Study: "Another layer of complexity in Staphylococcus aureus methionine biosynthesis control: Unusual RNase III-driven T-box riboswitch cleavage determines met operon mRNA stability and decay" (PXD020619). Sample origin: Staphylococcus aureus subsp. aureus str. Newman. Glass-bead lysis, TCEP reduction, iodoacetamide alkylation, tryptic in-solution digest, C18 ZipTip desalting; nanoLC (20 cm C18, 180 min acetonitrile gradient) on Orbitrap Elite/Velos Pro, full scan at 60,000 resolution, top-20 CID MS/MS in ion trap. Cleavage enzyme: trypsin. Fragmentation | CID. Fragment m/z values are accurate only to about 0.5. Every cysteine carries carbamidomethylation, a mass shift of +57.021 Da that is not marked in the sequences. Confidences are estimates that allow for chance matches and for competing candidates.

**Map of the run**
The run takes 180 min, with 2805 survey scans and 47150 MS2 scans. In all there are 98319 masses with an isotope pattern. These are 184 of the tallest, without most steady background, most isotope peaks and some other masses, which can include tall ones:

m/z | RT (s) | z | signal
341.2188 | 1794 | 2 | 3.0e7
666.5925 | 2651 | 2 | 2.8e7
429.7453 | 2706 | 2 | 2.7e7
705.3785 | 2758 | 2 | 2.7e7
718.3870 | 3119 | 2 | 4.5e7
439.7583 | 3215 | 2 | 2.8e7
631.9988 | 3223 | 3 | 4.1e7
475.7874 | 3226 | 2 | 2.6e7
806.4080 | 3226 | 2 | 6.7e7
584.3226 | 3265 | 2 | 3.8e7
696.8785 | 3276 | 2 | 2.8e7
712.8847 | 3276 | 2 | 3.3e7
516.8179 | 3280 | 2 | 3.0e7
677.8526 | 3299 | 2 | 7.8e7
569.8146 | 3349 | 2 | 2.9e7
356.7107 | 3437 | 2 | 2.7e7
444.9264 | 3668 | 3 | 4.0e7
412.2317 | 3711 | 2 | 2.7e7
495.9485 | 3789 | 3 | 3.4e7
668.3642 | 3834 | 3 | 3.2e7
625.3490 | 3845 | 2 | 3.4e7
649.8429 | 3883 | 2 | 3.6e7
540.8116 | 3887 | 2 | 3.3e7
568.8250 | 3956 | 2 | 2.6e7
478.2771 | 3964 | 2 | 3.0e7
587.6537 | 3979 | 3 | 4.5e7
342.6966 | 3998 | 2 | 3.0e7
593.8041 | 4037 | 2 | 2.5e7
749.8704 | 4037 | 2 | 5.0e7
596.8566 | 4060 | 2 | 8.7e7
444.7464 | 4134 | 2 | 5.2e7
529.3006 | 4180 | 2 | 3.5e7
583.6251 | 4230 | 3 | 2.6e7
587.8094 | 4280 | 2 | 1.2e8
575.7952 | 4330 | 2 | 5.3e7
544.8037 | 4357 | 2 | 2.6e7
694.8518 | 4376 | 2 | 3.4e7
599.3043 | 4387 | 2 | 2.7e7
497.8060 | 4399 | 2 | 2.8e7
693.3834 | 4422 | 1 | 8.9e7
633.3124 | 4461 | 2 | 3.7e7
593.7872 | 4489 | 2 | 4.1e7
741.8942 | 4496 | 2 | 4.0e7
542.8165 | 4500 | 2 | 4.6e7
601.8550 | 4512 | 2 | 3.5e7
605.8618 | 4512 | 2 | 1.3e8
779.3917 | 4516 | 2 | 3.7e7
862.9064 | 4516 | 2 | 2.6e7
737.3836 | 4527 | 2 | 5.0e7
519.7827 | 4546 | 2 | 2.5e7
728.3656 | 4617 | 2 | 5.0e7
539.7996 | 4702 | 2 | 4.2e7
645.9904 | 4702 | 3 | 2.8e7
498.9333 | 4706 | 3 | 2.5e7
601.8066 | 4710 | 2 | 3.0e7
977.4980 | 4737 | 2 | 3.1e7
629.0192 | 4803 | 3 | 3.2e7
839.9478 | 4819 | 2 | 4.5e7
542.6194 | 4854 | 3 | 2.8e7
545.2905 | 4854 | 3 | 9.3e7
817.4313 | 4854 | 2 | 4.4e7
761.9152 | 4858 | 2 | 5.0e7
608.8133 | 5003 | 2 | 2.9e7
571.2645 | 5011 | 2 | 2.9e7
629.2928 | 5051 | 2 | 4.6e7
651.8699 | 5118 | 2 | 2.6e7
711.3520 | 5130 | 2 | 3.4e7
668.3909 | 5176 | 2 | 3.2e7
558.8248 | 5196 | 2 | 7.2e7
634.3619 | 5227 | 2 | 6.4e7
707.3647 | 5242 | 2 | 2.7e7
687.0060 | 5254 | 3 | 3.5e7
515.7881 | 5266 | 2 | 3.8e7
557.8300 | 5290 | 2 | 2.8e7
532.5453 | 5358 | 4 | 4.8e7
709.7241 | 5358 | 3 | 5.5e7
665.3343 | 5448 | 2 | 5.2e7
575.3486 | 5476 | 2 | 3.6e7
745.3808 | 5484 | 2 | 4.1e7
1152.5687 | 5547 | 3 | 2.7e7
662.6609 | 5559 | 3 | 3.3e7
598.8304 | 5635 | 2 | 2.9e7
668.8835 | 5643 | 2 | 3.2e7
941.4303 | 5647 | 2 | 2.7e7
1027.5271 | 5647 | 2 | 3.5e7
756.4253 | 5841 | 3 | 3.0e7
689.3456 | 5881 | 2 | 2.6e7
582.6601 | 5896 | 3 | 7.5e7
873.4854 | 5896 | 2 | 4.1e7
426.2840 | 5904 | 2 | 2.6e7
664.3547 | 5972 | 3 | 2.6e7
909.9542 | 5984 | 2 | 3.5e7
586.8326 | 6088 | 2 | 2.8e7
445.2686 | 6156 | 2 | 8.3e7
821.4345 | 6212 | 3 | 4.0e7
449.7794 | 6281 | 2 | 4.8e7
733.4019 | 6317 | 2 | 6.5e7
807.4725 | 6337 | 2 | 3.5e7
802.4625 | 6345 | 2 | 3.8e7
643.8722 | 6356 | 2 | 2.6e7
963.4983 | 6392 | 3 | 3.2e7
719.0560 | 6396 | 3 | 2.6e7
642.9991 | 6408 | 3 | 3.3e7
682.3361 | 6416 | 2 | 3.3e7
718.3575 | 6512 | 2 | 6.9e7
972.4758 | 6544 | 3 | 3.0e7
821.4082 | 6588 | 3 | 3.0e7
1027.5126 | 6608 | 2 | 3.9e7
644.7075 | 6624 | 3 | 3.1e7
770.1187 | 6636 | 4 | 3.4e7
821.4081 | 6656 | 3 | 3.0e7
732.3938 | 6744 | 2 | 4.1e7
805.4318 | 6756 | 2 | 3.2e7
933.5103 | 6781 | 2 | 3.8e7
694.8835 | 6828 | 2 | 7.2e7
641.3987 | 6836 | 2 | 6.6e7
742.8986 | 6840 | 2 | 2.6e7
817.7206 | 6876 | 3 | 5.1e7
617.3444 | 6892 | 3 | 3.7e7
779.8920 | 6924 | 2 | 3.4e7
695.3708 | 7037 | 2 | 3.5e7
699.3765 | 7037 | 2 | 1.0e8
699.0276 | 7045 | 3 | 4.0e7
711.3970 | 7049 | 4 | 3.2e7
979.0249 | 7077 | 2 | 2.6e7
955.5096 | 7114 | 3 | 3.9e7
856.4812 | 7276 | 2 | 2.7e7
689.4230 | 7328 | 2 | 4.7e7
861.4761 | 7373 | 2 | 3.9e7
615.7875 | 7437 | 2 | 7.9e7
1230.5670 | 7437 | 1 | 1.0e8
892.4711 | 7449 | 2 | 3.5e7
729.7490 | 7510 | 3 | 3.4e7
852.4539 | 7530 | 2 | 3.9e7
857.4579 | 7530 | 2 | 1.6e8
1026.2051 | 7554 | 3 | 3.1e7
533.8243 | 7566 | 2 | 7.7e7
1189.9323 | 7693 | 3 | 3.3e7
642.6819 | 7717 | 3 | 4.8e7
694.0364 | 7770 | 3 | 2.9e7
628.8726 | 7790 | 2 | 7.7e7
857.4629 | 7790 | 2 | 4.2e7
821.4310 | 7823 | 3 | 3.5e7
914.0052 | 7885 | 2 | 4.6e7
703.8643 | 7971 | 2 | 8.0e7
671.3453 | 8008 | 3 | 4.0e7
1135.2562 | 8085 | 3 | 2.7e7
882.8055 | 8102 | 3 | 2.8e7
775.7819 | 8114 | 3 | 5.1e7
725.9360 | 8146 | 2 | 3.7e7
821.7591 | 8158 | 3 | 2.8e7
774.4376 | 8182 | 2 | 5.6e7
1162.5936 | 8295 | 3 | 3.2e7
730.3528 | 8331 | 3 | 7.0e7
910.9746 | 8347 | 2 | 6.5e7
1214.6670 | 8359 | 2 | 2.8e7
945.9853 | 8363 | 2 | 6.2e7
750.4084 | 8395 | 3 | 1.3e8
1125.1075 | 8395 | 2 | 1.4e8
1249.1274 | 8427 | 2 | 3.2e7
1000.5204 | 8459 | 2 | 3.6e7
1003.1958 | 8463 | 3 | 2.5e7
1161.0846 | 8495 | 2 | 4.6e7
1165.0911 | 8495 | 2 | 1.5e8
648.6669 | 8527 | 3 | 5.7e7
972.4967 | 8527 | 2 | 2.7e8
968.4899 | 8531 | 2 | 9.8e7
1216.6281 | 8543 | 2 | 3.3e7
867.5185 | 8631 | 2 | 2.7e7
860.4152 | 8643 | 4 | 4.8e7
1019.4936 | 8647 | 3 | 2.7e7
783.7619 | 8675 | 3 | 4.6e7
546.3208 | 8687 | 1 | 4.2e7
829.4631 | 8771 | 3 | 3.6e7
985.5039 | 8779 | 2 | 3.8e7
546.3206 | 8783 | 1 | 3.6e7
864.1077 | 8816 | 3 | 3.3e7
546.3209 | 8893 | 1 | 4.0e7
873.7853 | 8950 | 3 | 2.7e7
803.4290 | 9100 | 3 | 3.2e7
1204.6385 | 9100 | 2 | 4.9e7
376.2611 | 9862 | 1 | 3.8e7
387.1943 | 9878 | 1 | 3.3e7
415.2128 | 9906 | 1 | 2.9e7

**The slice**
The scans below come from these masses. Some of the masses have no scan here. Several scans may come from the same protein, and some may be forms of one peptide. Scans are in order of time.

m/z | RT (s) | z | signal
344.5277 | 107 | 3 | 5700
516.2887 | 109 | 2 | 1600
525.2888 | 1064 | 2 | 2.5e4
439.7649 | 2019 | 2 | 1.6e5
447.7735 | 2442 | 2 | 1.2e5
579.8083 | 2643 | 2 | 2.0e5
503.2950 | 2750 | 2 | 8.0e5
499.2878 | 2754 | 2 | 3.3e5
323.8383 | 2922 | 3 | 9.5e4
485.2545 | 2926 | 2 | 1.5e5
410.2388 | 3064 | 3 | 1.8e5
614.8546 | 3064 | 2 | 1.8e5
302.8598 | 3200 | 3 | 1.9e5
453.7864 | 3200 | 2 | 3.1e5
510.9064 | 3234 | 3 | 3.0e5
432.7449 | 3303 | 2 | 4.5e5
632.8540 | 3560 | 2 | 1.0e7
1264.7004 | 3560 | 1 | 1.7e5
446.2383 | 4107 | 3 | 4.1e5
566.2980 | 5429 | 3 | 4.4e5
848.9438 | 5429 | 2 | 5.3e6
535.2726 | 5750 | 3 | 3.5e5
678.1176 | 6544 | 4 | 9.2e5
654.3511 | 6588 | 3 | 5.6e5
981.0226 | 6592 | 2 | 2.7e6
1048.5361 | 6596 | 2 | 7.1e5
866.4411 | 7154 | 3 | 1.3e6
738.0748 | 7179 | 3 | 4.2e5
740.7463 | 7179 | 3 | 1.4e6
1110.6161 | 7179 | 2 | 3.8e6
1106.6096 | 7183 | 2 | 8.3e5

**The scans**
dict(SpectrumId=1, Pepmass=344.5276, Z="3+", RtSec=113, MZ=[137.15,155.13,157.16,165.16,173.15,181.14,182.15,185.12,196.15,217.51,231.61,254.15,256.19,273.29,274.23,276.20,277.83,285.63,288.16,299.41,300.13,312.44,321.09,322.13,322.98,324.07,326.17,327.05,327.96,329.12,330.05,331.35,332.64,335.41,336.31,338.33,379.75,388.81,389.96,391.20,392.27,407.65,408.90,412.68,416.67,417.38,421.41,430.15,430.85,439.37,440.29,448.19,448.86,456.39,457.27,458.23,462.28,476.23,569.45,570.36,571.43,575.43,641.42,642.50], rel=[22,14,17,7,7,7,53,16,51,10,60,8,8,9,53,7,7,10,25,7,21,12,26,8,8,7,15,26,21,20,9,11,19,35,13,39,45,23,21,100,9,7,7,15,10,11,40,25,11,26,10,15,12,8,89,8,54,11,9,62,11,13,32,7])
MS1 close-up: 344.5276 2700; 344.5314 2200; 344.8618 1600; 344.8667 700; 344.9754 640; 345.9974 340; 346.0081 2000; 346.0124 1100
ID: R(+10.01)SHALNSTK(+8.01) (high)
Protein: Large ribosomal subunit protein bL28 (rpmB, A6QGC4)
Peaks accounted for:
- y1, 155.13
- y2, 256.19
- y4, 457.27
- y5, 570.36
- y5²⁺, 285.63
- y6, 641.42
- b2, 254.15
- b3, 391.20
- b3²⁺, 196.15
- b4, 462.28
- b4²⁺, 231.61
- b5, 575.43
- b5²⁺, 288.16
- b7²⁺, 388.81
- b8²⁺, 439.37
- y1-H2O, 137.15
- y3-NH3, 326.17
- b7-H2O²⁺, 379.75
- b3 isotope, 392.27
- y4 isotope, 458.23
- y5 isotope, 571.43
- y6 isotope, 642.50

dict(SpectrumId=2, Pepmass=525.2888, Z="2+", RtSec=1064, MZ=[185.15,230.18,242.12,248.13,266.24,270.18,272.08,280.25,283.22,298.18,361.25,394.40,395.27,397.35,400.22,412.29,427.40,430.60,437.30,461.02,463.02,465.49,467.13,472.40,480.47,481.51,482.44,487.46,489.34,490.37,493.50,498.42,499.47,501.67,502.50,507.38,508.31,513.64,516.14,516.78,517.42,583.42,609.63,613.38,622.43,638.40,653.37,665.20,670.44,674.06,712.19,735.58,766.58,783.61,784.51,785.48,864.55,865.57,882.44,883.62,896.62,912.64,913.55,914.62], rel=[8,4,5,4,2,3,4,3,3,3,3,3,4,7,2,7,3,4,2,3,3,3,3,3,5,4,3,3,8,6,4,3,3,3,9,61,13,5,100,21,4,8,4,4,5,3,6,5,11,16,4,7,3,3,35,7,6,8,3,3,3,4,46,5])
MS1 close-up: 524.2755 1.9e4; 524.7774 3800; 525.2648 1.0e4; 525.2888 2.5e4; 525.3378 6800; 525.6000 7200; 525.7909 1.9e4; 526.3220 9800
ID: K(+8.01)ENSGELVR(+10.01) (very high)
Protein: Homoserine kinase (thrB, A6QGN2)
Peaks accounted for:
- y1, 185.15
- y3, 397.35
- y5, 583.42
- y6, 670.44
- y7, 784.51
- y8, 913.55
- b8, 865.57
- b2-H2O, 248.13
- b5-NH3, 507.38
- prec-H2O²⁺, 516.14
- b5-NH3 isotope, 508.31
- y7 isotope, 785.48
- y8 isotope, 914.62

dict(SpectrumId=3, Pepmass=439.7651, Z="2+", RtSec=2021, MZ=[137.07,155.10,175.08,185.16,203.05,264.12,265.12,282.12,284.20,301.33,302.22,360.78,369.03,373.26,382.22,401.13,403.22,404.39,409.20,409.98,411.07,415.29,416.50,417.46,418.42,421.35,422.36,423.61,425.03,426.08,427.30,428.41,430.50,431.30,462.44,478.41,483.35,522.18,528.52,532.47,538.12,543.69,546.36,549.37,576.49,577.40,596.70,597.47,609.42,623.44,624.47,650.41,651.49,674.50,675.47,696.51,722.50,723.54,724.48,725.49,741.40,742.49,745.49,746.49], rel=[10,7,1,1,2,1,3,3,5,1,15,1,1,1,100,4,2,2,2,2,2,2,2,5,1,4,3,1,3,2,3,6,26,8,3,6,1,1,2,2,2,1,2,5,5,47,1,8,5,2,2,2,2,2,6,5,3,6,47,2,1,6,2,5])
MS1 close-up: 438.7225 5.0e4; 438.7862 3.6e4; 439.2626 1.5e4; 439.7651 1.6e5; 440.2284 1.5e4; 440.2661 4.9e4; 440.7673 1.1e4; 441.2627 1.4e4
ID: DR(+10.01)PVVFK(+8.01) (very high)
Protein: Probable quinol oxidase subunit 2 (qoxA, Q99V36)
Peaks accounted for:
- y1, 155.10
- y2, 302.22
- y5, 597.47
- y6²⁺, 382.22
- b2, 282.12
- b4, 478.41
- b5, 577.40
- b6, 724.48
- y1-H2O, 137.07
- y2-H2O, 284.20
- y6-NH3, 746.49
- b2-NH3, 265.12
- a5, 549.37
- a6, 696.51
- prec-H2O²⁺, 430.50
- b6 isotope, 725.49

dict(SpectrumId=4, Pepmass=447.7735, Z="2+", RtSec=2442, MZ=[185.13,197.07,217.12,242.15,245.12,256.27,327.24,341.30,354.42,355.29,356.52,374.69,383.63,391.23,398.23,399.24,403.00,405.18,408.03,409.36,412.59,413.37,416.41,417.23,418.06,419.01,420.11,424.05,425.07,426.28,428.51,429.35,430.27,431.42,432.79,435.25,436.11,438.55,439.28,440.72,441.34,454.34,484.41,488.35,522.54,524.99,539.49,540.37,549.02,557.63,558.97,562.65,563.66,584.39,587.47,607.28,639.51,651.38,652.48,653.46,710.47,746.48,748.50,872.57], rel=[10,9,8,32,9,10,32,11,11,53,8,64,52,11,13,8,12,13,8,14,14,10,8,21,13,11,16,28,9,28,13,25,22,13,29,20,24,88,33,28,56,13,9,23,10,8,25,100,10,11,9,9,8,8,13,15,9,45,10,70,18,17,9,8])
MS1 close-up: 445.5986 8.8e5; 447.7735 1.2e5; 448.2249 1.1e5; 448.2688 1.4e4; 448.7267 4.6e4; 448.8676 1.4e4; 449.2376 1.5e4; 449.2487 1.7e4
ID: GAILVNAAR(+10.01) (very high)
Protein: D-lactate dehydrogenase (ldhD, P72357)
Peaks accounted for:
- y1, 185.13
- y2, 256.27
- y3, 327.24
- y4, 441.34
- y5, 540.37
- y6, 653.46
- y7²⁺, 383.63
- b3, 242.15
- b4, 355.29
- b5, 454.34
- b7, 639.51
- b8, 710.47
- prec-H2O²⁺, 438.55

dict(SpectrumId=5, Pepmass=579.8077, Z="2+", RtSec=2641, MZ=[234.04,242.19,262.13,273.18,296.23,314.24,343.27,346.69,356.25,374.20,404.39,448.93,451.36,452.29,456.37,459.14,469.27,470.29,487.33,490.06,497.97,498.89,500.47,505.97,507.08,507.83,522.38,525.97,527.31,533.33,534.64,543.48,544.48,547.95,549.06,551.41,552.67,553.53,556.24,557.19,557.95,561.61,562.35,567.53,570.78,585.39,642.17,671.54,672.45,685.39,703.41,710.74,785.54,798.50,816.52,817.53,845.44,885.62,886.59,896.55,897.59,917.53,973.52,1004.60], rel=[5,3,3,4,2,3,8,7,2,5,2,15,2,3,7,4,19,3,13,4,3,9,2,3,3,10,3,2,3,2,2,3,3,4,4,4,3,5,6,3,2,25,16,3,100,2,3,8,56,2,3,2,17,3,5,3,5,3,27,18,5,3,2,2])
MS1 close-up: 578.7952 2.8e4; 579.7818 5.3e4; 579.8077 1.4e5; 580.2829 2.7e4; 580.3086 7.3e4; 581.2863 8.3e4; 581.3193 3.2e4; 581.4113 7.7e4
ID: SGQTLSEITSK(+8.01) (very high)
Protein: UDP-N-acetylglucosamine 2-epimerase (non-hydrolyzing) (mnaA, A0A0H3KHZ3)
Peaks accounted for:
- y2, 242.19
- y3, 343.27
- y4, 456.37
- y5, 585.39
- y6, 672.45
- y7, 785.54
- y8, 886.59
- y9²⁺, 507.83
- b3, 273.18
- b4, 374.20
- b5, 487.33
- b7, 703.41
- b8, 816.52
- b9, 917.53
- b10, 1004.60
- y9-H2O²⁺, 498.89
- b4-H2O, 356.25
- b5-H2O, 469.27
- b7-H2O, 685.39
- b8-H2O, 798.50
- prec-H2O²⁺, 570.78
- b8 isotope, 817.53

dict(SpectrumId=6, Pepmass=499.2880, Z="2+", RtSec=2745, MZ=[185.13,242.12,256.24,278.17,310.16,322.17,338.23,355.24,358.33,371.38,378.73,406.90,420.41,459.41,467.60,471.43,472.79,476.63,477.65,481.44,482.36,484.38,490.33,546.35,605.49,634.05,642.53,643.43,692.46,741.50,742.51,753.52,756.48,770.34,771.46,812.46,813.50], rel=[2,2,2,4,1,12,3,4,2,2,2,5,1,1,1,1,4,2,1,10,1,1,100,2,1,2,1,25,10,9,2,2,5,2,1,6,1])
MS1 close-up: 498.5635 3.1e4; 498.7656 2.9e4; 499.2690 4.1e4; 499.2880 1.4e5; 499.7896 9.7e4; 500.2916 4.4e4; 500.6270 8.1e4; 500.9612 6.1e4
ID: QLLPSTPNK (very high)
Protein: Probable quinol oxidase subunit 2 (qoxA, Q99V36)
Peaks accounted for:
- y3, 358.33
- y5, 546.35
- y6, 643.43
- y6²⁺, 322.17
- y7, 756.48
- b2, 242.12
- b3, 355.24
- b3-NH3, 338.23
- prec-H2O²⁺, 490.33

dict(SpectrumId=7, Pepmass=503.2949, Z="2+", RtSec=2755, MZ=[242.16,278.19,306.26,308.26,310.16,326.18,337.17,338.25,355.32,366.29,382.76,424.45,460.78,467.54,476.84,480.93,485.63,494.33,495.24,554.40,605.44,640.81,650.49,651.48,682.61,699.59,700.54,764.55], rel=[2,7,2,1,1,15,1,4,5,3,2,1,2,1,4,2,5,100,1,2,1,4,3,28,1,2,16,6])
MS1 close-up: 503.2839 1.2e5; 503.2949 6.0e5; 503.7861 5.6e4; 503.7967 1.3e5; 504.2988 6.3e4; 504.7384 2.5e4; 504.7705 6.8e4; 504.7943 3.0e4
Relative to scan 6, the neutral mass is about 8.01 Da heavier. The peaks in common include that scan's b3. Shifted by that mass, divided by the ion's charge: scan 6's y3 to 366.29, y5 to 554.40, y6 to 651.48, y6²⁺ to 326.18, y7 to 764.55.
ID: QLLPSTPNK(+8.01) (very high)
Protein: Probable quinol oxidase subunit 2 (qoxA, Q99V36)
Peaks accounted for:
- y3, 366.29
- y5, 554.40
- y6, 651.48
- y6²⁺, 326.18
- y7, 764.55
- y7²⁺, 382.76
- b3, 355.32
- b3-NH3, 338.25
- prec-H2O²⁺, 494.33

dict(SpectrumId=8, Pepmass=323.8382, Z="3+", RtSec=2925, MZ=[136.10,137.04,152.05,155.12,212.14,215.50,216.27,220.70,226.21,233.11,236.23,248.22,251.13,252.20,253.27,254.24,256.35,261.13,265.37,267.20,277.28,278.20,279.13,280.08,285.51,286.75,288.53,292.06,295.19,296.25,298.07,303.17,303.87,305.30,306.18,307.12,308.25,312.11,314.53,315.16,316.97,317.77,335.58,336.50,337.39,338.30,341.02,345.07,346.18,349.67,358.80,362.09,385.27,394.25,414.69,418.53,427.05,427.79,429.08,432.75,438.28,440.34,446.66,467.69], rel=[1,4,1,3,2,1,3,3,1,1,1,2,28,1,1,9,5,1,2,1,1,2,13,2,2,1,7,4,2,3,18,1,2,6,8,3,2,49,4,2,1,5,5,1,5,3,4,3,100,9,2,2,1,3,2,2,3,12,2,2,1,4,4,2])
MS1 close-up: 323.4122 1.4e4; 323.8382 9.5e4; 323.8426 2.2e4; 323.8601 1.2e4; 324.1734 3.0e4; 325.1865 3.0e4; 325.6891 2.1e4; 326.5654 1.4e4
ID: DYDK(+8.01)WVK(+8.01) (very high)
Protein: Probable quinol oxidase subunit 2 (qoxA, Q99V36)
Peaks accounted for:
- y1, 155.12
- y2, 254.24
- y3, 440.34
- y5²⁺, 346.18
- y6²⁺, 427.79
- b2, 279.13
- b3, 394.25
- b5-H2O²⁺, 349.67
- a2, 251.13

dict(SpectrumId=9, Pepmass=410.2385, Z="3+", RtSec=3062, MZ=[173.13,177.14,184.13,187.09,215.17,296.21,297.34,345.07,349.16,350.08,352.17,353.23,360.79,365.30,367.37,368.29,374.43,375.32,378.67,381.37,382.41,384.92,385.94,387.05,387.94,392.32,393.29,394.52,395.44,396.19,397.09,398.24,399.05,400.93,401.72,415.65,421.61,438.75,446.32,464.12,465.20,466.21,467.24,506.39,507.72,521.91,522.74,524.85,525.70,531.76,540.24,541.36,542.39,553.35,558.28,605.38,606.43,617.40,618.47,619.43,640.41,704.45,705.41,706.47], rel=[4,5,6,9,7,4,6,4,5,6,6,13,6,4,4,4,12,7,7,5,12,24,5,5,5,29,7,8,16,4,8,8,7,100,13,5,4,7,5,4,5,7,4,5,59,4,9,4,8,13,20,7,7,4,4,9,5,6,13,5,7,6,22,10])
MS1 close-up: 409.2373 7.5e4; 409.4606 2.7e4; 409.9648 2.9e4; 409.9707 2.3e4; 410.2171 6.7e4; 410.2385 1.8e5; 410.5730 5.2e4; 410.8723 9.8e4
ID: DVSDK(+8.01)PLIPAR(+10.01) (high)
Protein: Probable quinol oxidase subunit 2 (qoxA, Q99V36)
Peaks accounted for:
- y3, 353.23
- y4, 466.21
- y9²⁺, 507.72
- b2, 215.17
- b5, 553.35
- b7²⁺, 382.41
- b10²⁺, 522.74
- a2, 187.09

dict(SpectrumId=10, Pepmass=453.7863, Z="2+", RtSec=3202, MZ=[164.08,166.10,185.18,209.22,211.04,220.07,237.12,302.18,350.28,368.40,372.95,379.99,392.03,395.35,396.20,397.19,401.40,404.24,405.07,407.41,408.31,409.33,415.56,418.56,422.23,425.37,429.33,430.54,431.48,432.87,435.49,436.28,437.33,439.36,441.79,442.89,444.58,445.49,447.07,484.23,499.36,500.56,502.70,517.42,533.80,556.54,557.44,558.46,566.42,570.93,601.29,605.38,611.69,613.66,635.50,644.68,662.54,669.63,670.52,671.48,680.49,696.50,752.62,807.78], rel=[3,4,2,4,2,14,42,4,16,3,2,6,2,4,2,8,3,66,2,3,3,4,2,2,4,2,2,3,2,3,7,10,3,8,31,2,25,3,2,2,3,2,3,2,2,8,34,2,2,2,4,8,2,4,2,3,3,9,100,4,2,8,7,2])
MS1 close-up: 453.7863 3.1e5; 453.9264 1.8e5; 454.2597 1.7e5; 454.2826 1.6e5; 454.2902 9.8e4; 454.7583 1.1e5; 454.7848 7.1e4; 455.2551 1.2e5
ID: VHIGVVFK(+8.01) (very high)
Protein: MutT/nudix family protein (NWMN_1571, A0A0H3KGZ4)
Peaks accounted for:
- y2, 302.18
- y3, 401.40
- y5, 557.44
- y6, 670.52
- y7²⁺, 404.24
- b2, 237.12
- b3, 350.28
- b4, 407.41
- b6, 605.38
- b7, 752.62
- b2-NH3, 220.07
- a2, 209.22
- prec-H2O²⁺, 444.58
- y5 isotope, 558.46
- y6 isotope, 671.48

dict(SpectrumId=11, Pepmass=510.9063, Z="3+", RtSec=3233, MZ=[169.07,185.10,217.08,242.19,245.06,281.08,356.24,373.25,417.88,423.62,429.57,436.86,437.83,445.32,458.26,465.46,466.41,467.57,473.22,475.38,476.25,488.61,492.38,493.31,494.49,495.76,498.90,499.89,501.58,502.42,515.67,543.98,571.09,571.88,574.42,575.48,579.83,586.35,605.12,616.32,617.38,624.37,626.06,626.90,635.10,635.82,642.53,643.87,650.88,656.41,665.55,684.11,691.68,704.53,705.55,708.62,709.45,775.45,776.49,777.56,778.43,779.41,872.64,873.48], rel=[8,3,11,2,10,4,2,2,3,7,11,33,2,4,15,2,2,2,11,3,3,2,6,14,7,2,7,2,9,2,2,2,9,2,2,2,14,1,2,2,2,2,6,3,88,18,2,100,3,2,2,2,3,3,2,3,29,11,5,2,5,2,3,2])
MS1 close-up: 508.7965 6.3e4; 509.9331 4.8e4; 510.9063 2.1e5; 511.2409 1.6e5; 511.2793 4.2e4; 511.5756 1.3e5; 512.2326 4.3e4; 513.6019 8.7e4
ID: LMQQDGFHEPYR(+10.01) (very high)
Protein: Homoserine kinase (thrB, A6QGN2)
Peaks accounted for:
- y1, 185.10
- y3, 445.32
- y7²⁺, 458.26
- y9²⁺, 579.83
- y10²⁺, 643.87
- y11²⁺, 709.45
- b2, 245.06
- b3, 373.25
- y9-H2O²⁺, 571.09
- y10-H2O²⁺, 635.10
- a2, 217.08
- y6²⁺ or y10³⁺, 429.57
- a4 or y11³⁺, 473.22

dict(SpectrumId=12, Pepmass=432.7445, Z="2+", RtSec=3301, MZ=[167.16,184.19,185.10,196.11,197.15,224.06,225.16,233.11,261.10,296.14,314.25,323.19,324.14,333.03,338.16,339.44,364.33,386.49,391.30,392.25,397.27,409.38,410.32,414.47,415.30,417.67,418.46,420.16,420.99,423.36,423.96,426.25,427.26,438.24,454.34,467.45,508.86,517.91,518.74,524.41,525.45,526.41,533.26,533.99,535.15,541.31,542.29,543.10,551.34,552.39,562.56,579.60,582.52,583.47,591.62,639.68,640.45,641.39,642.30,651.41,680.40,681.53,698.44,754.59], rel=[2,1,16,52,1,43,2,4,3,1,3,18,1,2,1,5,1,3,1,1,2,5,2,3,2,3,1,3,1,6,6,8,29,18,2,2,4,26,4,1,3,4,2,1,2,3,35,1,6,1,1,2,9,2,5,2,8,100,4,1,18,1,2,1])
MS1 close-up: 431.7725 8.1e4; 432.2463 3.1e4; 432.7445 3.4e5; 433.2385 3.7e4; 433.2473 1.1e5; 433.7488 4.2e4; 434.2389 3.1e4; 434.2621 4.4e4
ID: K(+8.01)SDVLER(+10.01) (high)
Protein: HAD family hydrolase (NWMN_0535, A0A0H3K784)
Peaks accounted for:
- y1, 185.10
- y2, 314.25
- y3, 427.26
- y4, 526.41
- y5, 641.39
- b2, 224.06
- b4, 438.24
- b5, 551.34
- b6, 680.40
- b4-H2O, 420.16
- a2, 196.11
- b5 isotope, 552.39
- y5 isotope, 642.30
- b6 isotope, 681.53

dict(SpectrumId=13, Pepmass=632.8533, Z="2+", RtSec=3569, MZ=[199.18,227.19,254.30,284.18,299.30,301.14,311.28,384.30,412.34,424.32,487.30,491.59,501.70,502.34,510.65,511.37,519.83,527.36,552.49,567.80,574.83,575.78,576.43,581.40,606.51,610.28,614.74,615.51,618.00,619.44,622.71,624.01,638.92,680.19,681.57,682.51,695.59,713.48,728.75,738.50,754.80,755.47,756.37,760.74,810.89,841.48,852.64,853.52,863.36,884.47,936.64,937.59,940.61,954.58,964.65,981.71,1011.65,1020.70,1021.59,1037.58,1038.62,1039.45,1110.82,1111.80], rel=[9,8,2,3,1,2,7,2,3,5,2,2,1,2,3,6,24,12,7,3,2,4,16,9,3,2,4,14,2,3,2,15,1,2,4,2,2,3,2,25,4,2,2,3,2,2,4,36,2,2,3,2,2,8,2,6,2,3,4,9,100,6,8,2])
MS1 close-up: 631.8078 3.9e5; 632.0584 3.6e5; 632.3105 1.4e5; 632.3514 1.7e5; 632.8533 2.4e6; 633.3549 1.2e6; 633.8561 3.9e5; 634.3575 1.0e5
ID: LIGQDGEQIGVK(+8.01) (very high)
Protein: Translation initiation factor IF-3 (infC, A6QHL4)
Peaks accounted for:
- y2, 254.30
- y3, 311.28
- y4, 424.32
- y5, 552.49
- y6, 681.57
- y7, 738.50
- y8, 853.52
- y9, 981.71
- y10, 1038.62
- y10²⁺, 519.83
- y11²⁺, 576.43
- b2, 227.19
- b3, 284.18
- b4, 412.34
- b5, 527.36
- b7, 713.48
- b8, 841.48
- b9, 954.58
- b11, 1110.82
- y9-NH3, 964.65
- y10-H2O, 1020.70
- y10-NH3, 1021.59
- b9-H2O, 936.64
- a2, 199.18
- prec-H2O²⁺, 624.01
- y6 isotope, 682.51
- y10 isotope, 1039.45
- b11 isotope, 1111.80

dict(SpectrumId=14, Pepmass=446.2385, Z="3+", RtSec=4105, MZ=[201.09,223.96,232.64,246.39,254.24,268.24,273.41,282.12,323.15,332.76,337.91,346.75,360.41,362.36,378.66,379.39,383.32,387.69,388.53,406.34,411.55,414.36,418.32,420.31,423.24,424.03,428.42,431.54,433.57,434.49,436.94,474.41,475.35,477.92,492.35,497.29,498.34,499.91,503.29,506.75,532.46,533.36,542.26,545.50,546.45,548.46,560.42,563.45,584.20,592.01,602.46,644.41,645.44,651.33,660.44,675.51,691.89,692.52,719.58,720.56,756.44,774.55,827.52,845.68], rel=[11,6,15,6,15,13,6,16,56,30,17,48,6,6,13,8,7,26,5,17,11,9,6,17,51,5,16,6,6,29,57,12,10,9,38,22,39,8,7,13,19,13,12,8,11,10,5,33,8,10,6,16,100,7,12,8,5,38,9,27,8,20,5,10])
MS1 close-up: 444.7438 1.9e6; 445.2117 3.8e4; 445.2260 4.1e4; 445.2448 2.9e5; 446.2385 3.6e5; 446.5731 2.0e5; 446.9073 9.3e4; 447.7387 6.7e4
ID: QHLIAEFDEVK(+8.01) (very high)
Protein: Homoserine kinase (thrB, A6QGN2)
Peaks accounted for:
- y2, 254.24
- y3, 383.32
- y4, 498.34
- y5, 645.44
- y5²⁺, 323.15
- y6, 774.55
- y7²⁺, 423.24
- b3, 379.39
- b4, 492.35
- b5, 563.45
- b6, 692.52
- b6²⁺, 346.75
- b7²⁺, 420.31
- b8²⁺, 477.92
- b9²⁺, 542.26
- b10²⁺, 592.01
- y7-H2O, 827.52
- b3-NH3, 362.36
- b4-H2O, 474.41
- b5-H2O²⁺, 273.41
- b6-H2O²⁺, 337.91

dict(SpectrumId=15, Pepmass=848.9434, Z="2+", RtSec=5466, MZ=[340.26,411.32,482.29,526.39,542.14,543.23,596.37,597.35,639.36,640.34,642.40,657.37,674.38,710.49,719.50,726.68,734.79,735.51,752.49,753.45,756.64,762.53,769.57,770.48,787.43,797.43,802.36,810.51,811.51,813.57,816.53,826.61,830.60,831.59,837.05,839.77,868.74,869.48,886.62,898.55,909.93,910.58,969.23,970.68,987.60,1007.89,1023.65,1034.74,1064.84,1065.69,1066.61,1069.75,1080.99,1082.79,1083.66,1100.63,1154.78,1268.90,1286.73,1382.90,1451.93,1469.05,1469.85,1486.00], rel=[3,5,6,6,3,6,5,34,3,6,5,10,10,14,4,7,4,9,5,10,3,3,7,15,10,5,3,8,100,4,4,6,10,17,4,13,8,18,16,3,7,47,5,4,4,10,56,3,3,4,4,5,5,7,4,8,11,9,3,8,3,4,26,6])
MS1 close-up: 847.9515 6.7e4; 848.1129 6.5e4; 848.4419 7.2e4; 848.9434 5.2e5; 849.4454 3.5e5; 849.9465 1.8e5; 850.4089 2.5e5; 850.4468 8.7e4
ID: NISNNMLVTIDAAQGK(+8.01) (very high)
Protein: Pyruvate kinase (pyk, Q99TG5)
Peaks accounted for:
- y3, 340.26
- y5, 482.29
- y6, 597.35
- y7, 710.49
- y8, 811.51
- y9, 910.58
- y10, 1023.65
- y11, 1154.78
- y12, 1268.90
- y13, 1382.90
- y14, 1469.85
- y14²⁺, 735.51
- b5, 543.23
- b6, 674.38
- b7, 787.43
- b8, 886.62
- b9, 987.60
- b10, 1100.63
- b12, 1286.73
- y14-H2O, 1451.93
- b5-NH3, 526.39
- b6-NH3, 657.37
- b7-H2O, 769.57
- b7-NH3, 770.48
- b8-NH3, 869.48
- b9-NH3, 970.68
- b10-H2O, 1082.79

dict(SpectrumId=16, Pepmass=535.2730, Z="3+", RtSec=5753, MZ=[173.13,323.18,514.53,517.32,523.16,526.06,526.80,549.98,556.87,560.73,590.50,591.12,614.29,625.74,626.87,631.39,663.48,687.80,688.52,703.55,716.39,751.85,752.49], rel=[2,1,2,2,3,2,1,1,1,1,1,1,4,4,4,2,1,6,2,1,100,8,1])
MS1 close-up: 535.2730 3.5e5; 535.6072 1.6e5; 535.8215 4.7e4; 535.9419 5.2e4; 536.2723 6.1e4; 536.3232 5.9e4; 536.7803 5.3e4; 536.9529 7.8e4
ID: TAGFDMYDLDLAK(+8.01)K(+8.01) (very high)
Protein: D-lactate dehydrogenase (ldhD, P72357)
Peaks accounted for:
- y10²⁺, 614.29
- y11²⁺, 687.80
- y12²⁺, 716.39
- y13²⁺, 751.85
- b2, 173.13

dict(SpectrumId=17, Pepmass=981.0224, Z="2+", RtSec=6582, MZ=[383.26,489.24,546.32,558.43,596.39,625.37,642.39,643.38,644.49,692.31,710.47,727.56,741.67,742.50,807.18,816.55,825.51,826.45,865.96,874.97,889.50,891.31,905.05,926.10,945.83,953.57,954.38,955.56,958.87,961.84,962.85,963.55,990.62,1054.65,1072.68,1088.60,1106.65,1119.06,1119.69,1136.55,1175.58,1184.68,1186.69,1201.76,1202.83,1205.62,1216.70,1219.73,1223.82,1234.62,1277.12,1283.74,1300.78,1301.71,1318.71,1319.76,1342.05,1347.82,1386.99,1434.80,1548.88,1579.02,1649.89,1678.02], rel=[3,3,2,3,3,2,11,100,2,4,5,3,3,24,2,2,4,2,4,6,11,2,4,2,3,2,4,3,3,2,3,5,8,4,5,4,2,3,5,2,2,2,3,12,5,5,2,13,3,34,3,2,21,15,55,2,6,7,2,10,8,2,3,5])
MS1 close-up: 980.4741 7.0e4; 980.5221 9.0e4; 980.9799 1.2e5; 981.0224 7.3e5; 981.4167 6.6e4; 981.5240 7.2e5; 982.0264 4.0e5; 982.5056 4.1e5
ID: VIVTNSIDETFVPYVEK(+8.01) (very high)
Protein: Pyruvate kinase (pyk, Q99TG5)
Peaks accounted for:
- y3, 383.26
- y4, 546.32
- y5, 643.38
- y6, 742.50
- y7, 889.50
- y8, 990.62
- y9, 1119.69
- y10, 1234.62
- y11, 1347.82
- y12, 1434.80
- y13, 1548.88
- y14, 1649.89
- b7, 727.56
- b10, 1072.68
- b11, 1219.73
- b12, 1318.71
- b14, 1579.02
- b15, 1678.02
- y5-H2O, 625.37
- y10-H2O, 1216.70
- b6-H2O, 596.39
- b7-NH3, 710.47
- b9-H2O, 953.57
- b10-H2O, 1054.65
- b11-H2O, 1201.76
- b12-H2O, 1300.78
- y5 isotope, 644.49
- b11-H2O isotope, 1202.83
- b12 isotope, 1319.76

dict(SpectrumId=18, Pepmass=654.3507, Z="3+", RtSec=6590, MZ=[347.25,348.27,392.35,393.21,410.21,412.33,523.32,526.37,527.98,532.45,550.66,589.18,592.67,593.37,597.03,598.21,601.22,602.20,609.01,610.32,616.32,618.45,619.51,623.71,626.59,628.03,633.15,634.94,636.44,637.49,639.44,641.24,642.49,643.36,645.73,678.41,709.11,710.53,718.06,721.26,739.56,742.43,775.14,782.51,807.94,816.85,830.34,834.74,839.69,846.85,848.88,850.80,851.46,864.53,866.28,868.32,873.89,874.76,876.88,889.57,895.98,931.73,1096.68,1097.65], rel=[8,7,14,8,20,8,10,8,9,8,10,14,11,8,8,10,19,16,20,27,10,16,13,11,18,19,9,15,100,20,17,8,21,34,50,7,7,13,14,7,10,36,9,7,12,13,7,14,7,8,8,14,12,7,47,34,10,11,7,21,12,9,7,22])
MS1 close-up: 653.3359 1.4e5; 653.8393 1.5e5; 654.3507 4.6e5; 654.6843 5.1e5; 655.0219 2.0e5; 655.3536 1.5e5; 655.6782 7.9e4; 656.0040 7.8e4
Same neutral mass as scan 17, in a different charge state and at about the same time. Recurring here: scan 17's y5, y6 and y7.
ID: VIVTNSIDETFVPYVEK(+8.01) (moderate)
Protein: Pyruvate kinase (pyk, Q99TG5), if the peptide is right
Peaks accounted for:
- y5, 643.36
- y6, 742.43
- y7, 889.57
- y12²⁺, 718.06
- y13²⁺, 775.14
- y16²⁺, 931.73
- b11²⁺, 610.32
- b15²⁺, 839.69
- b10-H2O²⁺, 527.98

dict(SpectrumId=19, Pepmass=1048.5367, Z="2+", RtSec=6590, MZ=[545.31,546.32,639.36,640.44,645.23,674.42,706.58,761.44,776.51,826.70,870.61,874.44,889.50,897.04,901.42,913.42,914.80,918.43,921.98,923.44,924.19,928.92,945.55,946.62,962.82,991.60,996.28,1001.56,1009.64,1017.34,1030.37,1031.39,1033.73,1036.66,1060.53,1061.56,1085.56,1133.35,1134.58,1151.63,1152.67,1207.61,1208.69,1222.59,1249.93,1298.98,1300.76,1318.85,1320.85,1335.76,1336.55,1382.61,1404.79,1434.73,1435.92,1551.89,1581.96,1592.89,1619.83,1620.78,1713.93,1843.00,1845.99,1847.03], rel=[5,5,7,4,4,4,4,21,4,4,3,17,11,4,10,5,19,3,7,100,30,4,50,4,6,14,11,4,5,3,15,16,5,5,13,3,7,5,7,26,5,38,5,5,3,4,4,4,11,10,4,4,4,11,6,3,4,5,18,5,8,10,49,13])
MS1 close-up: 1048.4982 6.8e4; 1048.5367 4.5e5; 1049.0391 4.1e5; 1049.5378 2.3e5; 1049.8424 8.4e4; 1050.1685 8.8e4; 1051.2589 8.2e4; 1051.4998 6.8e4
ID: NK(+8.01)PEGQNIFDALSQYEVK(+8.01) (very high)
Protein: MutT/nudix family protein (NWMN_1571, A0A0H3KGZ4)
Peaks accounted for:
- y4, 546.32
- y5, 674.42
- y6, 761.44
- y7, 874.44
- y8, 945.55
- y9, 1060.53
- y10, 1207.61
- y11, 1320.85
- y12, 1434.73
- y14, 1619.83
- y16, 1845.99
- y16²⁺, 923.44
- y17²⁺, 991.60
- b7, 776.51
- b8, 889.50
- b9, 1036.66
- b10, 1151.63
- b11, 1222.59
- b12, 1335.76
- b15, 1713.93
- b16, 1843.00
- b6-NH3, 645.23
- b10-NH3, 1134.58
- b13-H2O, 1404.79
- y8 isotope, 946.62
- y9 isotope, 1061.56
- b10 isotope, 1152.67
- y10 isotope, 1208.69
- y12 isotope, 1435.92
- y14 isotope, 1620.78
- y16 isotope, 1847.03

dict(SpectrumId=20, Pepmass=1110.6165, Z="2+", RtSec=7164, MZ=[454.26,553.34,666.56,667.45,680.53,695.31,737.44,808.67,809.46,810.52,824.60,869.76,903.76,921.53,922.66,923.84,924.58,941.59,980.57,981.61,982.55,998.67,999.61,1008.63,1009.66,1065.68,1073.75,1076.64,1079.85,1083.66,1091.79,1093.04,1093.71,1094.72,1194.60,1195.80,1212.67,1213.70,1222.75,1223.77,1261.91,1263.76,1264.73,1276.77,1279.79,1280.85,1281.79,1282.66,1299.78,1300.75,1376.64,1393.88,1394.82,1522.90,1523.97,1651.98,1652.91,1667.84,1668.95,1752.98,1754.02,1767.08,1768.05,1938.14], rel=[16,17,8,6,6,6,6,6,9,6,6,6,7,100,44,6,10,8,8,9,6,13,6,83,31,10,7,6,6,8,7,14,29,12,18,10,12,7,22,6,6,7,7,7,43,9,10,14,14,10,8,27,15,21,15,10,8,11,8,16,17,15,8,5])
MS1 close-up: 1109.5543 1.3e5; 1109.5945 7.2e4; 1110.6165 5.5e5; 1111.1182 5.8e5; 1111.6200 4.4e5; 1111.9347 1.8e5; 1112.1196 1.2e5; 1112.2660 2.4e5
ID: ALGLITEENGITSPSAIVGLEK(+8.01) (very high)
Protein: Pyruvate kinase (pyk, Q99TG5)
Peaks accounted for:
- y4, 454.26
- y5, 553.34
- y6, 666.56
- y7, 737.44
- y8, 824.60
- y9, 921.53
- y10, 1008.63
- y12, 1222.75
- y13, 1279.79
- y14, 1393.88
- y15, 1522.90
- y16, 1651.98
- y17, 1752.98
- b9, 941.59
- b10, 998.67
- b12, 1212.67
- b13, 1299.78
- b17, 1667.84
- b18, 1767.08
- y9-H2O, 903.76
- y11-H2O, 1091.79
- y13-H2O, 1261.91
- b7-H2O, 680.53
- b8-H2O, 809.46
- b9-NH3, 924.58
- b10-H2O, 980.57
- b10-NH3, 981.61
- b11-H2O, 1093.71
- b12-H2O, 1194.60
- b13-H2O, 1281.79
- b13-NH3, 1282.66
- a11, 1083.66
- b8-H2O isotope, 810.52
- y9 isotope, 922.66
- b10-NH3 isotope, 982.55
- b10 isotope, 999.61
- y10 isotope, 1009.66
- b12 isotope, 1213.70
- y12 isotope, 1223.77
- y13 isotope, 1280.85
- b13 isotope, 1300.75
- y14 isotope, 1394.82
- y15 isotope, 1523.97
- y16 isotope, 1652.91
- b17 isotope, 1668.95
- y17 isotope, 1754.02
- b18 isotope, 1768.05

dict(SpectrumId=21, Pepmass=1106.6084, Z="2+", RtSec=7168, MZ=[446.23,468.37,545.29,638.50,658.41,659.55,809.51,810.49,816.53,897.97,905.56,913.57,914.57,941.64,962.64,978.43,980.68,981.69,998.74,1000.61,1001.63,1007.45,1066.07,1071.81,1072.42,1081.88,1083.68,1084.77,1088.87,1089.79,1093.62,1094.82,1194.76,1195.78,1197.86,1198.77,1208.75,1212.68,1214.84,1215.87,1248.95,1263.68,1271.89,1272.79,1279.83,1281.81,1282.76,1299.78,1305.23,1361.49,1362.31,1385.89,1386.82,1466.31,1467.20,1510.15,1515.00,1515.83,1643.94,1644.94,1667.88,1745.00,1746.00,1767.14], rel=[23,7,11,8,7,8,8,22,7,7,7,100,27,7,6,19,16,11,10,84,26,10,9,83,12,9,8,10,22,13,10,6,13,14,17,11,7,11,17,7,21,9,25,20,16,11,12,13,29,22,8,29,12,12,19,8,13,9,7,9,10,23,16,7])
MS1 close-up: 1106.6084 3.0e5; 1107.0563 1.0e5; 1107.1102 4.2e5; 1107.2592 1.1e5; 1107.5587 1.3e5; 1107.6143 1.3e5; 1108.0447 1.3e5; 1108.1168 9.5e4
Compared with scan 20, this peptide measures about 8.02 Da lighter. Shared peaks include scan 20's b9, b10, b12, b13, b17 and b18. Moved by the same mass: scan 20's y4 to 446.23, y5 to 545.29, y6 to 658.41, y8 to 816.53, y9 to 913.57.
ID: ALGLITEENGITSPSAIVGLEK (very high)
Protein: Pyruvate kinase (pyk, Q99TG5)
Peaks accounted for:
- y4, 446.23
- y5, 545.29
- y6, 658.41
- y8, 816.53
- y9, 913.57
- y10, 1000.61
- y12, 1214.84
- y13, 1271.89
- y14, 1385.89
- y15, 1515.00
- y16, 1643.94
- y17, 1745.00
- b5, 468.37
- b9, 941.64
- b10, 998.74
- b12, 1212.68
- b13, 1299.78
- b17, 1667.88
- b18, 1767.14
- y11-NH3, 1084.77
- y12-NH3, 1197.86
- b8-H2O, 809.51
- b10-H2O, 980.68
- b11-H2O, 1093.62
- b12-H2O, 1194.76
- b12-NH3, 1195.78
- b13-H2O, 1281.81
- b13-NH3, 1282.76
- y11-H2O or a11, 1083.68
- y9 isotope, 914.57
- y10 isotope, 1001.63
- y12-NH3 isotope, 1198.77
- y12 isotope, 1215.87
- y13 isotope, 1272.79
- y14 isotope, 1386.82
- y15 isotope, 1515.83
- y16 isotope, 1644.94
- y17 isotope, 1746.00

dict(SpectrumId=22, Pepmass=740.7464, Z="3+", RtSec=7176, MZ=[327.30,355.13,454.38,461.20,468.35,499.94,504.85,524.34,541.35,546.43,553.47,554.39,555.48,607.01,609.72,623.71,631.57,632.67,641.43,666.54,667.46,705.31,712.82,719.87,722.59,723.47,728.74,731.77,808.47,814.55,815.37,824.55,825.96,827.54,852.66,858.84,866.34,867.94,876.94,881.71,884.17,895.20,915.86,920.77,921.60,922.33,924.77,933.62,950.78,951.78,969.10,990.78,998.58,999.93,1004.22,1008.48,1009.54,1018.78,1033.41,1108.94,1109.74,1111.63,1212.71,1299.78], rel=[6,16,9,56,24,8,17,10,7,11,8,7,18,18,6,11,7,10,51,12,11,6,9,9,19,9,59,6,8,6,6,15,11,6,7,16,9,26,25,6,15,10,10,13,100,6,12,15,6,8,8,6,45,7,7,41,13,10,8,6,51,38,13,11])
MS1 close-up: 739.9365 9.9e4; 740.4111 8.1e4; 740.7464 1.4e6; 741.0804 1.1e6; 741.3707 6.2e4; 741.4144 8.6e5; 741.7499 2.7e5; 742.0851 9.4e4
Same neutral mass as scan 20, in a different charge state and at about the same time. The peaks in common include that scan's b12, b13, y4, y5, y6, y8, y9 and y10.
ID: ALGLITEENGITSPSAIVGLEK(+8.01) (very high)
Protein: Pyruvate kinase (pyk, Q99TG5)
Peaks accounted for:
- y4, 454.38
- y5, 553.47
- y6, 666.54
- y8, 824.55
- y9, 921.60
- y9²⁺, 461.20
- y10, 1008.48
- y10²⁺, 504.85
- y11, 1109.74
- y11²⁺, 555.48
- y17²⁺, 876.94
- y18²⁺, 933.62
- y20²⁺, 1018.78
- b5, 468.35
- b8, 827.54
- b10, 998.58
- b11, 1111.63
- b12, 1212.71
- b12²⁺, 607.01
- b13, 1299.78
- b18²⁺, 884.17
- b20²⁺, 969.10
- y11-H2O²⁺, 546.43
- y13-H2O²⁺, 631.57
- y18-H2O²⁺, 924.77
- b13-H2O²⁺, 641.43
- a4, 327.30
- y10 isotope, 1009.54

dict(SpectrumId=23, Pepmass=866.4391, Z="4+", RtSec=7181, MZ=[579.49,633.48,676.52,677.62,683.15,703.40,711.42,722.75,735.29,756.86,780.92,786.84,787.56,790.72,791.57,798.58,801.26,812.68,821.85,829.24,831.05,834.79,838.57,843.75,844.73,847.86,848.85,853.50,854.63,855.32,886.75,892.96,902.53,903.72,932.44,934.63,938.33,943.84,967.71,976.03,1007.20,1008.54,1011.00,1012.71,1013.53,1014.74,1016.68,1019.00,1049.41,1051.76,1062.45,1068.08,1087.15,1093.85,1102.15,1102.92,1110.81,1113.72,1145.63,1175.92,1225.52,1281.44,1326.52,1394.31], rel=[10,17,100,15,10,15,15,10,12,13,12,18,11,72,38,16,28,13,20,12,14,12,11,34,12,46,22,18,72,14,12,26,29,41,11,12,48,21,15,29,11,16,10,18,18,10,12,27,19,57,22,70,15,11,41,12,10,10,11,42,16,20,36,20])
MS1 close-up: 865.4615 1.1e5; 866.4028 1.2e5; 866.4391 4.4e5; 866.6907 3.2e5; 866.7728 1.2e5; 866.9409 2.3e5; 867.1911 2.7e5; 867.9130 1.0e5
ID: FNFELK(+8.01)DPNFTSEENMFK(+8.01)DVSDK(+8.01)PLIPAR(+10.01) (very high)
Protein: Probable quinol oxidase subunit 2 (qoxA, Q99V36)
Peaks accounted for:
- y5, 579.49
- y6, 676.52
- y7, 812.68
- y10, 1113.72
- y12²⁺, 683.15
- y16²⁺, 943.84
- y18²⁺, 1051.76
- y19²⁺, 1102.15
- y19³⁺, 735.29
- y22²⁺, 1281.44
- y24³⁺, 938.33
- y27³⁺, 1068.08
- b6, 787.56
- b7, 902.53
- b22²⁺, 1326.52
- b23²⁺, 1394.31
- y20²⁺ or b19²⁺, 1175.92
- y6 isotope, 677.62

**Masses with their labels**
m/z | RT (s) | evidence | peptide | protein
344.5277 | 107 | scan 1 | R(+10.01)SHALNSTK(+8.01) | rpmB
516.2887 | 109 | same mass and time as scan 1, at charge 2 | R(+10.01)SHALNSTK(+8.01) | rpmB
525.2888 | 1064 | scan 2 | K(+8.01)ENSGELVR(+10.01) | thrB
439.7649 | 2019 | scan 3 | DR(+10.01)PVVFK(+8.01) | qoxA
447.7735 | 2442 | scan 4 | GAILVNAAR(+10.01) | ldhD
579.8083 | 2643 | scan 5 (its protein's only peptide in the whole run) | SGQTLSEITSK(+8.01) | mnaA (rests on one peptide)
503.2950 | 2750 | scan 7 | QLLPSTPNK(+8.01) | qoxA
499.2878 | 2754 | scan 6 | QLLPSTPNK | qoxA
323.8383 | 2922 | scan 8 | DYDK(+8.01)WVK(+8.01) | qoxA
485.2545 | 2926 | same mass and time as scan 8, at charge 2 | DYDK(+8.01)WVK(+8.01) | qoxA
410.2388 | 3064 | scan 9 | DVSDK(+8.01)PLIPAR(+10.01) | qoxA
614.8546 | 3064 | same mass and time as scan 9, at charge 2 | DVSDK(+8.01)PLIPAR(+10.01) | qoxA
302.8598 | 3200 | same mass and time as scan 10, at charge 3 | VHIGVVFK(+8.01) | MutT/nudix family protein (A0A0H3KGZ4)
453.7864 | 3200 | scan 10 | VHIGVVFK(+8.01) | MutT/nudix family protein (A0A0H3KGZ4)
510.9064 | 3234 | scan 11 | LMQQDGFHEPYR(+10.01) | thrB
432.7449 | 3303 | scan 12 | K(+8.01)SDVLER(+10.01) | HAD family hydrolase (A0A0H3K784)
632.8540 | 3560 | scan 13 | LIGQDGEQIGVK(+8.01) | infC
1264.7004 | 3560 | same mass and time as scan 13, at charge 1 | LIGQDGEQIGVK(+8.01) | infC
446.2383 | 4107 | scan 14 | QHLIAEFDEVK(+8.01) | thrB
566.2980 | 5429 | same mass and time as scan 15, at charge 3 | NISNNMLVTIDAAQGK(+8.01) | pyk
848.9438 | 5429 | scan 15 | NISNNMLVTIDAAQGK(+8.01) | pyk
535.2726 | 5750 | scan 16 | TAGFDMYDLDLAK(+8.01)K(+8.01) | ldhD
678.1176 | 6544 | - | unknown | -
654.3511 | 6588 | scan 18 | VIVTNSIDETFVPYVEK(+8.01) (uncertain) | pyk, if the peptide is right
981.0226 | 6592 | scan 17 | VIVTNSIDETFVPYVEK(+8.01) | pyk
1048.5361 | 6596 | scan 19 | NK(+8.01)PEGQNIFDALSQYEVK(+8.01) | MutT/nudix family protein (A0A0H3KGZ4)
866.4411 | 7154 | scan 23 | FNFELK(+8.01)DPNFTSEENMFK(+8.01)DVSDK(+8.01)PLIPAR(+10.01) | qoxA
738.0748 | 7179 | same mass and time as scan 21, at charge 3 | ALGLITEENGITSPSAIVGLEK | pyk
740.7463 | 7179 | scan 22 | ALGLITEENGITSPSAIVGLEK(+8.01) | pyk
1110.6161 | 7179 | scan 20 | ALGLITEENGITSPSAIVGLEK(+8.01) | pyk
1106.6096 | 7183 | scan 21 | ALGLITEENGITSPSAIVGLEK | pyk

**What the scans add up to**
- Scans 2, 11 and 14: 3 peptides of Homoserine kinase (thrB, A6QGN2). These scans cover residues 220-242 and 268-276 of its 304 residues.
- Scans 3, 6, 7, 8, 9 and 23: 5 peptides of Probable quinol oxidase subunit 2 (qoxA, Q99V36). These scans cover residues 150-156, 221-227, 243-251 and 279-307 of its 366 residues.
- Scans 4 and 16: 2 peptides of D-lactate dehydrogenase (ldhD, P72357). These scans cover residues 77-90 and 227-235 of its 330 residues.
- Scans 10 and 19: 2 peptides of MutT/nudix family protein (NWMN_1571, A0A0H3KGZ4). These scans cover residues 31-48 and 152-159 of its 202 residues.
- Scans 15, 17, 20, 21 and 22: 3 peptides of Pyruvate kinase (pyk, Q99TG5). These scans cover residues 509-547 and 561-576 of its 585 residues. Scan 18 may belong here too.